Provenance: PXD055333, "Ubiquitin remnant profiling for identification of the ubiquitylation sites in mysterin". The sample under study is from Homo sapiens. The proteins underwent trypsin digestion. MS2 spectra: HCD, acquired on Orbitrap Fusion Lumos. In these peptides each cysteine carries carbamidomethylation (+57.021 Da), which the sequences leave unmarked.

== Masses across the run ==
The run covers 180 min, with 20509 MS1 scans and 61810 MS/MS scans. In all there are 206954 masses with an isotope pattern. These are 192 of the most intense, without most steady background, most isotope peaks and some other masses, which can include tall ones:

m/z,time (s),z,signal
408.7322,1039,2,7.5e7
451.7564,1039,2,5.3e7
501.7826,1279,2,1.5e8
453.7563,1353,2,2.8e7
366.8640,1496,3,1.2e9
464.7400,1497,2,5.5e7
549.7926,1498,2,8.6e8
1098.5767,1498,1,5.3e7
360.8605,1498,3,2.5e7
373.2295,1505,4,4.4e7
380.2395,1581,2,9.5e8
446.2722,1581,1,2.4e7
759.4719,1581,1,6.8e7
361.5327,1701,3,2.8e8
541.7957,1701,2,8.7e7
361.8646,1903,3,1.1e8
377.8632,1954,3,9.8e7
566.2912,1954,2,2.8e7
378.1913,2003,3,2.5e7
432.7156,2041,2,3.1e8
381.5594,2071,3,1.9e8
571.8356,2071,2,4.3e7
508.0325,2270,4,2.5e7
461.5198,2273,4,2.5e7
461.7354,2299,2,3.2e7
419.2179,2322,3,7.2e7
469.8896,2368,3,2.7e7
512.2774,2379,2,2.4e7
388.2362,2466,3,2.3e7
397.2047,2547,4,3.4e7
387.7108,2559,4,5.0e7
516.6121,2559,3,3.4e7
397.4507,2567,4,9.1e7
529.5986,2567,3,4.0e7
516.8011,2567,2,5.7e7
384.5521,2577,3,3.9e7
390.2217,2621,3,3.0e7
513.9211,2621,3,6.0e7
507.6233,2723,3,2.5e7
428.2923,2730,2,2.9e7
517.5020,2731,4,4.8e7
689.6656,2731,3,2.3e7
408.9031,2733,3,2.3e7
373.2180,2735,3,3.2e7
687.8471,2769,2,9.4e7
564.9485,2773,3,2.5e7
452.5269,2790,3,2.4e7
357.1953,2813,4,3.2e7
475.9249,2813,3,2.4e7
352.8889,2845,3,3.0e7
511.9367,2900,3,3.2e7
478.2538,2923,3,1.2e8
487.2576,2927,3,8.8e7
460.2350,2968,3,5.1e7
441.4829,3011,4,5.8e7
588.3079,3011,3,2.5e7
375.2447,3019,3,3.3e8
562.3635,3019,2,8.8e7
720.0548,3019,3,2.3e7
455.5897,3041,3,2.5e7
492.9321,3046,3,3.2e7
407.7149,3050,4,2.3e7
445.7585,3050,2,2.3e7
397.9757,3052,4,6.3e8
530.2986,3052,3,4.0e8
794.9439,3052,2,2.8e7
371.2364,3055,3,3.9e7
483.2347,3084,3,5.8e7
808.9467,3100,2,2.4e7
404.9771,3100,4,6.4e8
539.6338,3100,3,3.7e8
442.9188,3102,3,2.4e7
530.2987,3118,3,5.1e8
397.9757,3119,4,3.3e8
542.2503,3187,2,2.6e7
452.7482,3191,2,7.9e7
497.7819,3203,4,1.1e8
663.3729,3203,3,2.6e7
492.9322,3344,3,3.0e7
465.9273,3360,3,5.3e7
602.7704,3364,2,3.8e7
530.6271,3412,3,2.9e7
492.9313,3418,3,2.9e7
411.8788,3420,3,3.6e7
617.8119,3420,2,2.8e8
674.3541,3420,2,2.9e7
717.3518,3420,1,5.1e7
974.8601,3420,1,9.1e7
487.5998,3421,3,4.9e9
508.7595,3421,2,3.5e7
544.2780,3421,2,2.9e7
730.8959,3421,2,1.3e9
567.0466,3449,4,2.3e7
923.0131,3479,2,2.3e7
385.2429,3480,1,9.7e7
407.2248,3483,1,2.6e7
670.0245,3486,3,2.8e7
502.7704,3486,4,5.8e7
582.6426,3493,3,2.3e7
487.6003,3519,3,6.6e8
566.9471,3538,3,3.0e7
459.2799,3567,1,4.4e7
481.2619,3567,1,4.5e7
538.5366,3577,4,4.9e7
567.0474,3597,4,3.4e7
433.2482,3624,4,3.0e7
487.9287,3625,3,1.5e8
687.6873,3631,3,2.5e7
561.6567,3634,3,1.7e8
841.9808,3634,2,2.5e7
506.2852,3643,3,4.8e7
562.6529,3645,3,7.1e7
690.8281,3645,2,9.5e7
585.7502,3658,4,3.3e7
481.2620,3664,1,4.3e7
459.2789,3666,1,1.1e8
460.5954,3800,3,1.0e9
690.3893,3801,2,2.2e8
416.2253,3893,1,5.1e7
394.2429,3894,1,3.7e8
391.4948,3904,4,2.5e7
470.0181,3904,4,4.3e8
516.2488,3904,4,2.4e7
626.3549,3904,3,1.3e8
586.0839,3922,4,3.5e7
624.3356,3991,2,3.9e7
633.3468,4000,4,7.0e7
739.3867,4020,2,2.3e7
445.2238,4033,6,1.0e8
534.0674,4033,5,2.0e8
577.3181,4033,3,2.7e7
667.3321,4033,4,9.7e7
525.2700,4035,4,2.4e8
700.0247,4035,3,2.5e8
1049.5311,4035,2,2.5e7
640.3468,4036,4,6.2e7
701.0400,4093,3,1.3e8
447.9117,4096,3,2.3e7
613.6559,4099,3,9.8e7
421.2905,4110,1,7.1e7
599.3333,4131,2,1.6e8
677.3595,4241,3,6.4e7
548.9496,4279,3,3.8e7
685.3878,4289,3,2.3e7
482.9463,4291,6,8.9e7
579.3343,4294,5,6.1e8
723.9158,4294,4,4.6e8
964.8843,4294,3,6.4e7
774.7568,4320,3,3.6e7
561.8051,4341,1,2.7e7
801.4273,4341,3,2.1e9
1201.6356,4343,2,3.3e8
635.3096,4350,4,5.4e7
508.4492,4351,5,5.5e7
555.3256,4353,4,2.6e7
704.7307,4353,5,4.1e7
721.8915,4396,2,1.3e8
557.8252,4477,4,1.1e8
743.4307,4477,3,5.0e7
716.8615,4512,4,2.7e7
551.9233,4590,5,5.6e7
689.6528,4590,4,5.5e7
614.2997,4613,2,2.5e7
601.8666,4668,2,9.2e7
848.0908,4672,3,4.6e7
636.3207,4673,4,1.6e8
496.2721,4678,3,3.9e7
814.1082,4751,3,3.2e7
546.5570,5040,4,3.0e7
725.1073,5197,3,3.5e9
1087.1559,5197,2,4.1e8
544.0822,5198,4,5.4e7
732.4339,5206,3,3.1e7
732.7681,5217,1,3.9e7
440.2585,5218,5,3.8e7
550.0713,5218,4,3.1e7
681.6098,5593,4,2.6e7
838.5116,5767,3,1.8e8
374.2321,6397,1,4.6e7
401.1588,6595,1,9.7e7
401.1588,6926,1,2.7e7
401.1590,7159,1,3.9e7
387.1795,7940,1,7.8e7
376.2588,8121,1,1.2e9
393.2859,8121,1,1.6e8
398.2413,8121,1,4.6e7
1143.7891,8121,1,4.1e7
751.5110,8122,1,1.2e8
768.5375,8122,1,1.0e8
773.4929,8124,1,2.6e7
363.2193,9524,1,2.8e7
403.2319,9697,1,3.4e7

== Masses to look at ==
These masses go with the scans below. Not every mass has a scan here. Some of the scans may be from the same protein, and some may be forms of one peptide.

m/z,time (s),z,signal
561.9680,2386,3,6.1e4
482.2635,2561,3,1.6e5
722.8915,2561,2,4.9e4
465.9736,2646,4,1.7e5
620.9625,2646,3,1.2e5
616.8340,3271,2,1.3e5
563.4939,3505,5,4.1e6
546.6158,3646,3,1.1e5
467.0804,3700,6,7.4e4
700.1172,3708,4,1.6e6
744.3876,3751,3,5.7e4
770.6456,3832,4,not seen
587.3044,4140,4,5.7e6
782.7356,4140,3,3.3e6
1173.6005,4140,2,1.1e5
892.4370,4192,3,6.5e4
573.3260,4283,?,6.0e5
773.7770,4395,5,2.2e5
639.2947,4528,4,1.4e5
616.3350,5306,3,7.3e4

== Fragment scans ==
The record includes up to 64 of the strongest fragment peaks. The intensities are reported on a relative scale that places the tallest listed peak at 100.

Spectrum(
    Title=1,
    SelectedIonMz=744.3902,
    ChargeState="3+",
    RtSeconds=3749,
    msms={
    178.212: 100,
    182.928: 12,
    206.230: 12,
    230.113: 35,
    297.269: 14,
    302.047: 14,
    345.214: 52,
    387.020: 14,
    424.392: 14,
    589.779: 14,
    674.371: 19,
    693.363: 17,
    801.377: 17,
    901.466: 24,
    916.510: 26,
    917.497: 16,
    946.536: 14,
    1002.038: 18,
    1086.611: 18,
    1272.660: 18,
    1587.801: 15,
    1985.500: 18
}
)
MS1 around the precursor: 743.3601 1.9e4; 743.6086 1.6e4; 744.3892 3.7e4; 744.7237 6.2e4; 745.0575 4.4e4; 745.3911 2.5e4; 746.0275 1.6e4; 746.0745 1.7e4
Peaks accounted for:
mz,ion
345.214,y3 +PTK
674.371,y6 +SEI
916.510,y7 +K[+114.0429]
1086.611,y9 +AV
693.363,y12(2+) +NAN
1587.801,y14 +SD
901.466,y16(2+) +TI
230.113,b2 +TQ
Proposed peptide: TQTVTISDNANAVK[+114.0429]SEIPTK
Chance of being right: 0.90
Next best: none found
Source protein: Protein 4.1 (EPB41, P11171)

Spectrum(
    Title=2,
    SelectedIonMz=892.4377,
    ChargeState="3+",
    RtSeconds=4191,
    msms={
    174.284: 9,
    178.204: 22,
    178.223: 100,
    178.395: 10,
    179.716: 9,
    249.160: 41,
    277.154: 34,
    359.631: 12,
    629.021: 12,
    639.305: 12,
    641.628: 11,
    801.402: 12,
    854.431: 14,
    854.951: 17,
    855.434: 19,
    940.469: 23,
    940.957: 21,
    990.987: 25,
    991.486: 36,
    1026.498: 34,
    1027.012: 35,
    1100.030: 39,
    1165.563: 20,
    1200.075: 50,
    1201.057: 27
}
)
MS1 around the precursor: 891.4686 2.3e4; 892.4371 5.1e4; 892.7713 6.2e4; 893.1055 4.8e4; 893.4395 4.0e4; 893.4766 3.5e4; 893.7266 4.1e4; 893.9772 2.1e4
Peaks accounted for: none
Proposed peptide: unknown

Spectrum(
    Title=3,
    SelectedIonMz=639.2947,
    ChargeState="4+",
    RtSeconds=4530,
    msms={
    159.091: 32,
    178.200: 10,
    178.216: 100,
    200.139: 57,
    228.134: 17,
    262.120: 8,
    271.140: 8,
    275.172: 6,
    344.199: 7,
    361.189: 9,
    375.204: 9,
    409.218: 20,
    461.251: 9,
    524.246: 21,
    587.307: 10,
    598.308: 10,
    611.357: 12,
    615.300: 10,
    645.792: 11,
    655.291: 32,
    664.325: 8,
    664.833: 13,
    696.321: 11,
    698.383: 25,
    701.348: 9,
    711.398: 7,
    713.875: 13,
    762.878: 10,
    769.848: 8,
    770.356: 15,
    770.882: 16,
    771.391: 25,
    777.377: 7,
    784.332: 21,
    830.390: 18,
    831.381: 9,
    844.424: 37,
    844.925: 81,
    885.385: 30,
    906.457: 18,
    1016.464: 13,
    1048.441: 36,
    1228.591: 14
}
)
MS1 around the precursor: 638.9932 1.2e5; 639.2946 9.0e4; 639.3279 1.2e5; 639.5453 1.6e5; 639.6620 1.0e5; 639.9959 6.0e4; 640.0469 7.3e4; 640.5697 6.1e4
Peaks accounted for:
mz,ion
409.218,y3 +YAR
524.246,y4 +D
655.291,y5 +M
784.332,y6 +E
885.385,y7 +T
1048.441,y8 +Y
645.792,y9(2+) +K[+114.0429]
696.321,y10(2+) +T
769.848,y11(2+) +F
587.307,b5
701.348,b6 +N
830.390,b7 +E
1016.464,b8 +W
770.356,b17(3+)
159.091,immonium W
Proposed peptide: TKEEVNEWFTK[+114.0429]YTEMDYAR
Chance of being right: 0.99
Next best: none found
Source protein: mRNA turnover protein 4 homolog (MRTO4, Q9UKD2)

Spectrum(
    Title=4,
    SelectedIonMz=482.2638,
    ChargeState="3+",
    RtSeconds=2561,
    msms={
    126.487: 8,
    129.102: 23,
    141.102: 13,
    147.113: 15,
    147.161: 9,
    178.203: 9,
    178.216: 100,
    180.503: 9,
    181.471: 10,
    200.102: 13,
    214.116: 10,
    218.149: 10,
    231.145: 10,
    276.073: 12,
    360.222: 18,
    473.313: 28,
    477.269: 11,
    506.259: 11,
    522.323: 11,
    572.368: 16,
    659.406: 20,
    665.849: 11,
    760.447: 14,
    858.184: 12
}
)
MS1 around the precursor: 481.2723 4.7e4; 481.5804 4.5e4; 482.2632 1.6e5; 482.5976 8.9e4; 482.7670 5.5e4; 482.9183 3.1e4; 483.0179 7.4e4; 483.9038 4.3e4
Peaks accounted for:
mz,ion
147.113,y1 +K
218.149,y2 +A
360.222,y4 +AA
473.313,y5 +L
572.368,y6 +V
659.406,y7 +S
760.447,y8 +T
200.102,b2 +AQ
129.102,y1-H2O
214.116,internal-AAA
Proposed peptide: AQNK[+114.0429]ETSVLAAAK
Chance of being right: 0.99
Next best: none found
Source protein: STE20-like serine/threonine-protein kinase (SLK, Q9H2G2)

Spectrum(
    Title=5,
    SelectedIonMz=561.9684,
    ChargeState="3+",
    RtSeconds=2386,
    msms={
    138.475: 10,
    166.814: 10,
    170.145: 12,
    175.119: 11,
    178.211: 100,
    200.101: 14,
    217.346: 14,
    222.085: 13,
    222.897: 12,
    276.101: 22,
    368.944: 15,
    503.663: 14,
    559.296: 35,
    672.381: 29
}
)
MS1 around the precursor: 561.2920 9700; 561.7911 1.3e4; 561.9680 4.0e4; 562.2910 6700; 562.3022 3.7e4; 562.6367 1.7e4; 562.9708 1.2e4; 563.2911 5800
Peaks accounted for:
mz,ion
175.119,y1 +R
559.296,y4 +QQQ
672.381,y5 +L
200.101,b2 +AQ
Proposed peptide: AQQQLNSK[+114.0429]LQQQR
Chance of being right: 0.90
Next best: none found
Source protein: STE20-like serine/threonine-protein kinase (SLK, Q9H2G2)

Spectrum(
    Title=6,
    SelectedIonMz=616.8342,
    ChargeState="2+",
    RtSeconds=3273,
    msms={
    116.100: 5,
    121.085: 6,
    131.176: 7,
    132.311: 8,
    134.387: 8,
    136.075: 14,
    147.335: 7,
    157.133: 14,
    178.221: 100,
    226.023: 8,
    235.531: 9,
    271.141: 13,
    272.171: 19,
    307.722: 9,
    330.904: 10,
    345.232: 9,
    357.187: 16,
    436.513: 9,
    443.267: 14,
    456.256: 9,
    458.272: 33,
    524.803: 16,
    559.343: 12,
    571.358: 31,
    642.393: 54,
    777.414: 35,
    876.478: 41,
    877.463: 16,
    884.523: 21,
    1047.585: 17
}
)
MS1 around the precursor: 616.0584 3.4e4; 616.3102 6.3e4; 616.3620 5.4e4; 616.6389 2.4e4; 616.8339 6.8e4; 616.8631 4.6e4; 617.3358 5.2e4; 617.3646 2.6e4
Peaks accounted for:
mz,ion
777.414,y7
876.478,y8 +V
357.187,b2 +NK[+114.0429]
456.256,b3 +V
Proposed peptide: NK[+114.0429]VMMVALGR
Chance of being right: 0.60
Next best: none of these (confidence 0.40)
Source protein: mRNA turnover protein 4 homolog (MRTO4, Q9UKD2), if the peptide is right

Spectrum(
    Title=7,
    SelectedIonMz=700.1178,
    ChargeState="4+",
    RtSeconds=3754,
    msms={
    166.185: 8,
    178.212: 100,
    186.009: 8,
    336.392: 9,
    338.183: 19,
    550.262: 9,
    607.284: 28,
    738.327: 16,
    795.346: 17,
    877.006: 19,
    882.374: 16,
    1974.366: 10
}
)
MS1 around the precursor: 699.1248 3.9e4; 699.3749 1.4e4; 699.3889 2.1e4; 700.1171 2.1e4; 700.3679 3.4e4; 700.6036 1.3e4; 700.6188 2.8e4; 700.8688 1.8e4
Peaks accounted for:
mz,ion
338.183,y2 +YR
550.262,y4 +PD
607.284,y5 +G
738.327,y6 +M
795.346,y7 +G
882.374,y8 +S
877.006,b15(2+)
Proposed peptide: SVHKVEPITK[+114.0429]HIGLVYSGMGPDYR
Chance of being right: 0.50
Next best: SVHK[+114.0429]VEPITKHIGLVYSGMGPDYR (confidence 0.40)
Source protein: Proteasome subunit alpha type-2 (PSMA2, P25787)

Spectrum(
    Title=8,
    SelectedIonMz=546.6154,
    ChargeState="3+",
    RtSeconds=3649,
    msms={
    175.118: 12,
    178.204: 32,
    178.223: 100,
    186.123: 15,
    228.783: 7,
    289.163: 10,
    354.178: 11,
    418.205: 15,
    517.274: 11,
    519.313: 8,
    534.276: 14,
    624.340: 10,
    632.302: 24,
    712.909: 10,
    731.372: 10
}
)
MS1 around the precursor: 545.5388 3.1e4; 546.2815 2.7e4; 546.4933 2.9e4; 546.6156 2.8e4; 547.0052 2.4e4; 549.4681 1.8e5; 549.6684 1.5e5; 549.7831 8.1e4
Peaks accounted for:
mz,ion
175.118,y1 +R
289.163,y3 +GG
418.205,y4 +E
517.274,y5 +V
632.302,y6 +D
731.372,y7 +V
Proposed peptide: SQK[+114.0429]FTLSVDVEGGR selected as M+1
Chance of being right: 0.90
Next best: none found
Source protein: Phosphatidylinositol 3,4,5-trisphosphate 5-phosphatase 2 (INPPL1, O15357)

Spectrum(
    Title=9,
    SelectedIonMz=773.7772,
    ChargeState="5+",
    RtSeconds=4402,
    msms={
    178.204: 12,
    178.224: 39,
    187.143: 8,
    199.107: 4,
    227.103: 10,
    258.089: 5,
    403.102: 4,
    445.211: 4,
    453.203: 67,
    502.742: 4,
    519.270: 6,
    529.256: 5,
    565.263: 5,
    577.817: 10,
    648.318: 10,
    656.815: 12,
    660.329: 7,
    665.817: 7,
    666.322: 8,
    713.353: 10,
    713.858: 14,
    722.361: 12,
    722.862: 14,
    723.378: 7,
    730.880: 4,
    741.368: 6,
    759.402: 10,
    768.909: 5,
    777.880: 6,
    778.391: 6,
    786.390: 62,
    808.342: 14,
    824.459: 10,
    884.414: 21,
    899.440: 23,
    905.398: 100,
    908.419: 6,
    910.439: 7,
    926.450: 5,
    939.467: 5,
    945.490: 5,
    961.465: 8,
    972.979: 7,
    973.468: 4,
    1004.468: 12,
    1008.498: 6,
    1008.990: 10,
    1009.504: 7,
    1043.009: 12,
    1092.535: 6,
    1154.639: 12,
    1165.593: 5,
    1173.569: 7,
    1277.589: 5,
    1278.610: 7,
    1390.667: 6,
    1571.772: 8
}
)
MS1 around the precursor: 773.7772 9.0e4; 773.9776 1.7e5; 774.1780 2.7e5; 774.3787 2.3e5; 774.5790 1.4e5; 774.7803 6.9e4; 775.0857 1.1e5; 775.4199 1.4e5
Peaks accounted for:
mz,ion
519.270,y4
648.318,y5 +E
808.342,y6 +C
905.398,y7 +P
453.203,y7(2+)
1004.468,y8 +V
502.742,y8(2+)
1277.589,y11 +SSV
529.256,b9(2+)
665.817,b12(2+) +ATT
722.361,b13(2+) +I
1571.772,b14 +Q
786.390,b14(2+)
899.440,b16(2+) +PE
972.979,b17(2+) +F
1008.498,b18(2+) +A
1173.569,b22(2+)
656.815,b12-H2O(2+)
713.353,b13-H2O(2+)
713.858,b13-NH3(2+)
777.880,b14-NH3(2+)
1043.009,b19-H2O(2+)
1092.535,b20-H2O(2+)
199.107,internal-PE-CO
227.103,internal-PE
258.089,internal-PC
445.211,internal-PEFA
666.322,b12(2+)+i
722.862,b13(2+)+i
Proposed peptide: DVFHNHGIHATTIQPEFASVGSK[+114.0429]SSVVPCELACR
Chance of being right: 0.90
Next best: none found
Source protein: Proton-coupled zinc antiporter SLC30A1 (SLC30A1, Q9Y6M5)

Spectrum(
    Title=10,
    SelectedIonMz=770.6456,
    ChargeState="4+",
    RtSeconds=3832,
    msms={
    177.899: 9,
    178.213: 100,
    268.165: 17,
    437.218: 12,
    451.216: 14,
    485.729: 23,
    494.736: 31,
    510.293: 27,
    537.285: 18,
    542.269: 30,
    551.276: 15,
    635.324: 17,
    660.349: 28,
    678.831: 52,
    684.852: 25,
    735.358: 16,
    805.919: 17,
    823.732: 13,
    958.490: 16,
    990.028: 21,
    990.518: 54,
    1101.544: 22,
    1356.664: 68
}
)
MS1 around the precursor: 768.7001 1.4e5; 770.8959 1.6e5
Peaks accounted for:
mz,ion
1356.664,y11
678.831,y11(2+)
990.028,y17(2+)
660.349,y17(3+)
437.218,b4
451.216,b8(2+)
494.736,b9(2+) +S
1101.544,b10 +I
551.276,b10(2+)
635.324,b12(2+) +PA
684.852,b13(2+) +V
805.919,b15(2+) +LE
485.729,b9-H2O(2+)
542.269,b10-H2O(2+)
268.165,internal-PAV
510.293,internal-PAVLE
Proposed peptide: HALDAHQQSIPAVLEIPSK[+114.0429]EHPYDAAK
Chance of being right: 0.70
Next best: HALDAHQQSIPAVLEIPSKEHPYDAAK[+114.0429] (confidence 0.15)
Source protein: V-type proton ATPase subunit F (ATP6V1F, Q16864)

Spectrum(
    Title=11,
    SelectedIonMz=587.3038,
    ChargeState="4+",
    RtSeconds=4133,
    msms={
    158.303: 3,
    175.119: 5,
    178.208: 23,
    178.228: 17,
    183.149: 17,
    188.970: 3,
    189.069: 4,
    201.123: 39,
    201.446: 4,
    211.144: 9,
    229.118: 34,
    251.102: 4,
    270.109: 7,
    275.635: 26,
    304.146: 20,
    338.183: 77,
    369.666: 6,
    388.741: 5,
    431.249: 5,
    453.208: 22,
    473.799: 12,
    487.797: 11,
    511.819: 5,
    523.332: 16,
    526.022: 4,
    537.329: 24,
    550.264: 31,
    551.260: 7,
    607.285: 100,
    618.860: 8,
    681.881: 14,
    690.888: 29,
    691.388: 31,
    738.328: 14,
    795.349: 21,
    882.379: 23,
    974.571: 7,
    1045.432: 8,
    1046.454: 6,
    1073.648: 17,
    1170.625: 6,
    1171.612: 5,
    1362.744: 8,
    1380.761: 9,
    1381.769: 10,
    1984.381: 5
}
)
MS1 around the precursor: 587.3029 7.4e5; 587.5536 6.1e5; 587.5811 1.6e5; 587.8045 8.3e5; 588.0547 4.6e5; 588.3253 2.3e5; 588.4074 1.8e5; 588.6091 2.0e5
Peaks accounted for:
mz,ion
175.119,y1 +R
338.183,y2 +Y
453.208,y3 +D
550.264,y4 +P
275.635,y4(2+)
607.285,y5 +G
304.146,y5(2+)
738.328,y6 +M
369.666,y6(2+)
795.349,y7 +G
882.379,y8 +S
1045.432,y9 +Y
229.118,b2 +VE
201.123,a2
183.149,internal-PI-CO
189.069,internal-GM
211.144,internal-PI
251.102,internal-YS
270.109,internal-GPD
691.388,internal-PITK[+114.0429]H
Proposed peptide: VEPITK[+114.0429]HIGLVYSGMGPDYR
Chance of being right: 0.99
Next best: none found
Source protein: Proteasome subunit alpha type-2 (PSMA2, P25787)

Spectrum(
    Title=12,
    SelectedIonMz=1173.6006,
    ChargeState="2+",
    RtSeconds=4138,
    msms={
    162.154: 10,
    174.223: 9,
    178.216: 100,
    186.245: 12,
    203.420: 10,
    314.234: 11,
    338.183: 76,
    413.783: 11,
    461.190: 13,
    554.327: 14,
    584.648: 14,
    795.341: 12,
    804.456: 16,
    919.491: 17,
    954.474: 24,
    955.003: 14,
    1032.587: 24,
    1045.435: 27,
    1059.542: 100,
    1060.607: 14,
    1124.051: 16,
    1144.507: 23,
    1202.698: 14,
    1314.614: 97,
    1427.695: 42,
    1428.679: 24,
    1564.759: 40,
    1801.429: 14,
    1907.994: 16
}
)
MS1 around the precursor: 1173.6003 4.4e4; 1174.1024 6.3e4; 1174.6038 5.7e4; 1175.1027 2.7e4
Same neutral mass as scan 11, in a different charge state and at about the same time. The peaks in common include scan 11's y2, y7 and y9.
Peaks accounted for:
mz,ion
338.183,y2 +YR
795.341,y7
1045.435,y9 +YS
1144.507,y10 +V
1314.614,y12 +GL
1427.695,y13 +I
1564.759,y14 +H
954.474,y16(2+) +TK[+114.0429]
1059.542,y18(2+) +PI
1124.051,y19(2+) +E
919.491,b7
1032.587,b8 +I
1202.698,b10 +GL
554.327,internal-PITK[+114.0429]
Proposed peptide: VEPITK[+114.0429]HIGLVYSGMGPDYR
Chance of being right: 0.99
Next best: none found
Source protein: Proteasome subunit alpha type-2 (PSMA2, P25787)

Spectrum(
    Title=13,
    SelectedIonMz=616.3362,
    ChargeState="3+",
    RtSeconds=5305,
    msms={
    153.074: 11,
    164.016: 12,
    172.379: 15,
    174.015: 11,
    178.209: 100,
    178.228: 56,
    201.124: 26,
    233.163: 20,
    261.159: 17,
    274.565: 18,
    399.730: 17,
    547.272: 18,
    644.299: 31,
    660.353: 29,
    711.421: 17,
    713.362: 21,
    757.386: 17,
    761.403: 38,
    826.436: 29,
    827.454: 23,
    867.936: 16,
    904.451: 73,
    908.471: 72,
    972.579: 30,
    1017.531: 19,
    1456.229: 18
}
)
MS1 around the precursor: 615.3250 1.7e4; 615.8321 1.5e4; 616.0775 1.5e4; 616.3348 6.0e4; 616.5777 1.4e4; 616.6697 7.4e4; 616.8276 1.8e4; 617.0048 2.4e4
Peaks accounted for:
mz,ion
547.272,y5
660.353,y6 +L
761.403,y7 +T
908.471,y8 +F
713.362,b6
826.436,b7 +I
201.124,a2
Proposed peptide: DLK[+114.0429]AGNILFTLDGDIK
Chance of being right: 0.90
Next best: none found
Source protein: STE20-like serine/threonine-protein kinase (SLK, Q9H2G2)

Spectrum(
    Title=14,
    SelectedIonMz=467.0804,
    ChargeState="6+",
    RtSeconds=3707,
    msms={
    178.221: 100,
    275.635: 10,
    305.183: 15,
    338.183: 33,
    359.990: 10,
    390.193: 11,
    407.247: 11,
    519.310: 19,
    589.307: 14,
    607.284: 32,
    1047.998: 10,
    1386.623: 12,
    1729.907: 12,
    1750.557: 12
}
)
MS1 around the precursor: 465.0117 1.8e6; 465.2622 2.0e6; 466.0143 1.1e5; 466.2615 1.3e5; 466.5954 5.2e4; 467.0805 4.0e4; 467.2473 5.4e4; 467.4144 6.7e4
Peaks accounted for:
mz,ion
338.183,y2 +YR
275.635,y4(2+) +PD
607.284,y5 +G
Proposed peptide: SVHKVEPITK[+114.0429]HIGLVYSGMGPDYR
Chance of being right: 0.40
Next best: SVHK[+114.0429]VEPITKHIGLVYSGMGPDYR (confidence 0.20); none of these (confidence 0.40)
Source protein: Proteasome subunit alpha type-2 (PSMA2, P25787), if the peptide is right

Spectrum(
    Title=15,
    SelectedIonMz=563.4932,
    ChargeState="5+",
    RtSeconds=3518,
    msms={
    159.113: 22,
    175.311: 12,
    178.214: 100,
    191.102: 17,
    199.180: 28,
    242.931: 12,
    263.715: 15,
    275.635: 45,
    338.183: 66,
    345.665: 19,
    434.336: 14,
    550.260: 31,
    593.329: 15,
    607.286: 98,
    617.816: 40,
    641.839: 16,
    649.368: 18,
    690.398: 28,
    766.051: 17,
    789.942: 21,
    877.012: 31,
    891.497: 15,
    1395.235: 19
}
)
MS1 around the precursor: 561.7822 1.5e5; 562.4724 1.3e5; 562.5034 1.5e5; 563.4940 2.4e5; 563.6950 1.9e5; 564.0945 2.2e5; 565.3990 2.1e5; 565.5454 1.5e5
Peaks accounted for:
mz,ion
338.183,y2 +YR
550.260,y4 +PD
275.635,y4(2+)
607.286,y5 +G
877.012,b15(2+)
159.113,a2
Proposed peptide: SVHKVEPITK[+114.0429]HIGLVYSGM[+15.9949]GPDYR
Chance of being right: 0.40
Next best: SVHK[+114.0429]VEPITKHIGLVYSGM[+15.9949]GPDYR (confidence 0.15); none of these (confidence 0.45)
Source protein: Proteasome subunit alpha type-2 (PSMA2, P25787), if the peptide is right

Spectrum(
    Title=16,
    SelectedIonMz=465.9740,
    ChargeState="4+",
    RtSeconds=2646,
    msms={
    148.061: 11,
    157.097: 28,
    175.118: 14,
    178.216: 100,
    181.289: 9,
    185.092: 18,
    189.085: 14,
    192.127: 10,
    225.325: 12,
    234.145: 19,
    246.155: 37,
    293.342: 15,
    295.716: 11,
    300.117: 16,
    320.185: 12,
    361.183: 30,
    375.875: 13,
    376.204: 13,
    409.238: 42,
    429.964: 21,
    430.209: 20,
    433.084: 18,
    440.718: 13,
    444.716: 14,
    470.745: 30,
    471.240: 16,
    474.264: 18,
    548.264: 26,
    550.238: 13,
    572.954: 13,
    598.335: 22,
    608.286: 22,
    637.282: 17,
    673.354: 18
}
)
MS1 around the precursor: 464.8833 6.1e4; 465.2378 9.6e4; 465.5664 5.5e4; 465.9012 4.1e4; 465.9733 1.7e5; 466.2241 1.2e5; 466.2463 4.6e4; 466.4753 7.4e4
Peaks accounted for:
mz,ion
234.145,y2 +SK
598.335,y5 +HQV
470.745,y8(2+) +DNL
673.354,y10(2+) +YK[+114.0429]
185.092,b2 +SP
157.097,a2
Proposed peptide: SPSDEYK[+114.0429]DNLHQVSK
Chance of being right: 0.90
Next best: none found
Source protein: mRNA turnover protein 4 homolog (MRTO4, Q9UKD2)

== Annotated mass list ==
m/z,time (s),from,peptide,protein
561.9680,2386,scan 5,AQQQLNSK[+114.0429]LQQQR,SLK
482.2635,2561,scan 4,AQNK[+114.0429]ETSVLAAAK,SLK
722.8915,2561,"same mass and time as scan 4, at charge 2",AQNK[+114.0429]ETSVLAAAK,SLK
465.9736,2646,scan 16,SPSDEYK[+114.0429]DNLHQVSK,MRTO4
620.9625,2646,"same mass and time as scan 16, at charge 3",SPSDEYK[+114.0429]DNLHQVSK,MRTO4
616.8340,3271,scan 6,NK[+114.0429]VMMVALGR (uncertain),"MRTO4, if the peptide is right"
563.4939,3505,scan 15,SVHKVEPITK[+114.0429]HIGLVYSGM[+15.9949]GPDYR (only a guess),"PSMA2, if the peptide is right"
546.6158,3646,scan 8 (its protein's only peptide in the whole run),SQK[+114.0429]FTLSVDVEGGR selected as M+1,INPPL1 (rests on one peptide)
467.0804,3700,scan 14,SVHKVEPITK[+114.0429]HIGLVYSGMGPDYR (only a guess),"PSMA2, if the peptide is right"
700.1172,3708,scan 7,SVHKVEPITK[+114.0429]HIGLVYSGMGPDYR (site uncertain),PSMA2
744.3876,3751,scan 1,TQTVTISDNANAVK[+114.0429]SEIPTK,EPB41
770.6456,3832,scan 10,HALDAHQQSIPAVLEIPSK[+114.0429]EHPYDAAK (site uncertain),ATP6V1F
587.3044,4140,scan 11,VEPITK[+114.0429]HIGLVYSGMGPDYR,PSMA2
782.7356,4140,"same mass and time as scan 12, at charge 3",VEPITK[+114.0429]HIGLVYSGMGPDYR,PSMA2
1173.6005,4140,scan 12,VEPITK[+114.0429]HIGLVYSGMGPDYR,PSMA2
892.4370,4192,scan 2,unknown,-
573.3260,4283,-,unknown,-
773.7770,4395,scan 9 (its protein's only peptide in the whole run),DVFHNHGIHATTIQPEFASVGSK[+114.0429]SSVVPCELACR,SLC30A1 (rests on one peptide)
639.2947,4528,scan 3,TKEEVNEWFTK[+114.0429]YTEMDYAR,MRTO4
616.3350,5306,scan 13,DLK[+114.0429]AGNILFTLDGDIK,SLK

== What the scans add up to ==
- Scans 3 and 16: 2 peptides of mRNA turnover protein 4 homolog (MRTO4, Q9UKD2). These scans cover residues 80-94 and 108-126 of its 239 residues. Scan 6 may belong here too.
- Scans 4, 5 and 13: 3 peptides of STE20-like serine/threonine-protein kinase (SLK, Q9H2G2). These scans cover residues 51-63, 155-170 and 844-856 of its 1235 residues.
- Scans 7, 11 and 12: 2 peptides of Proteasome subunit alpha type-2 (PSMA2, P25787). These scans cover residues 61-84 of its 234 residues. Scans 14 and 15 may belong here too.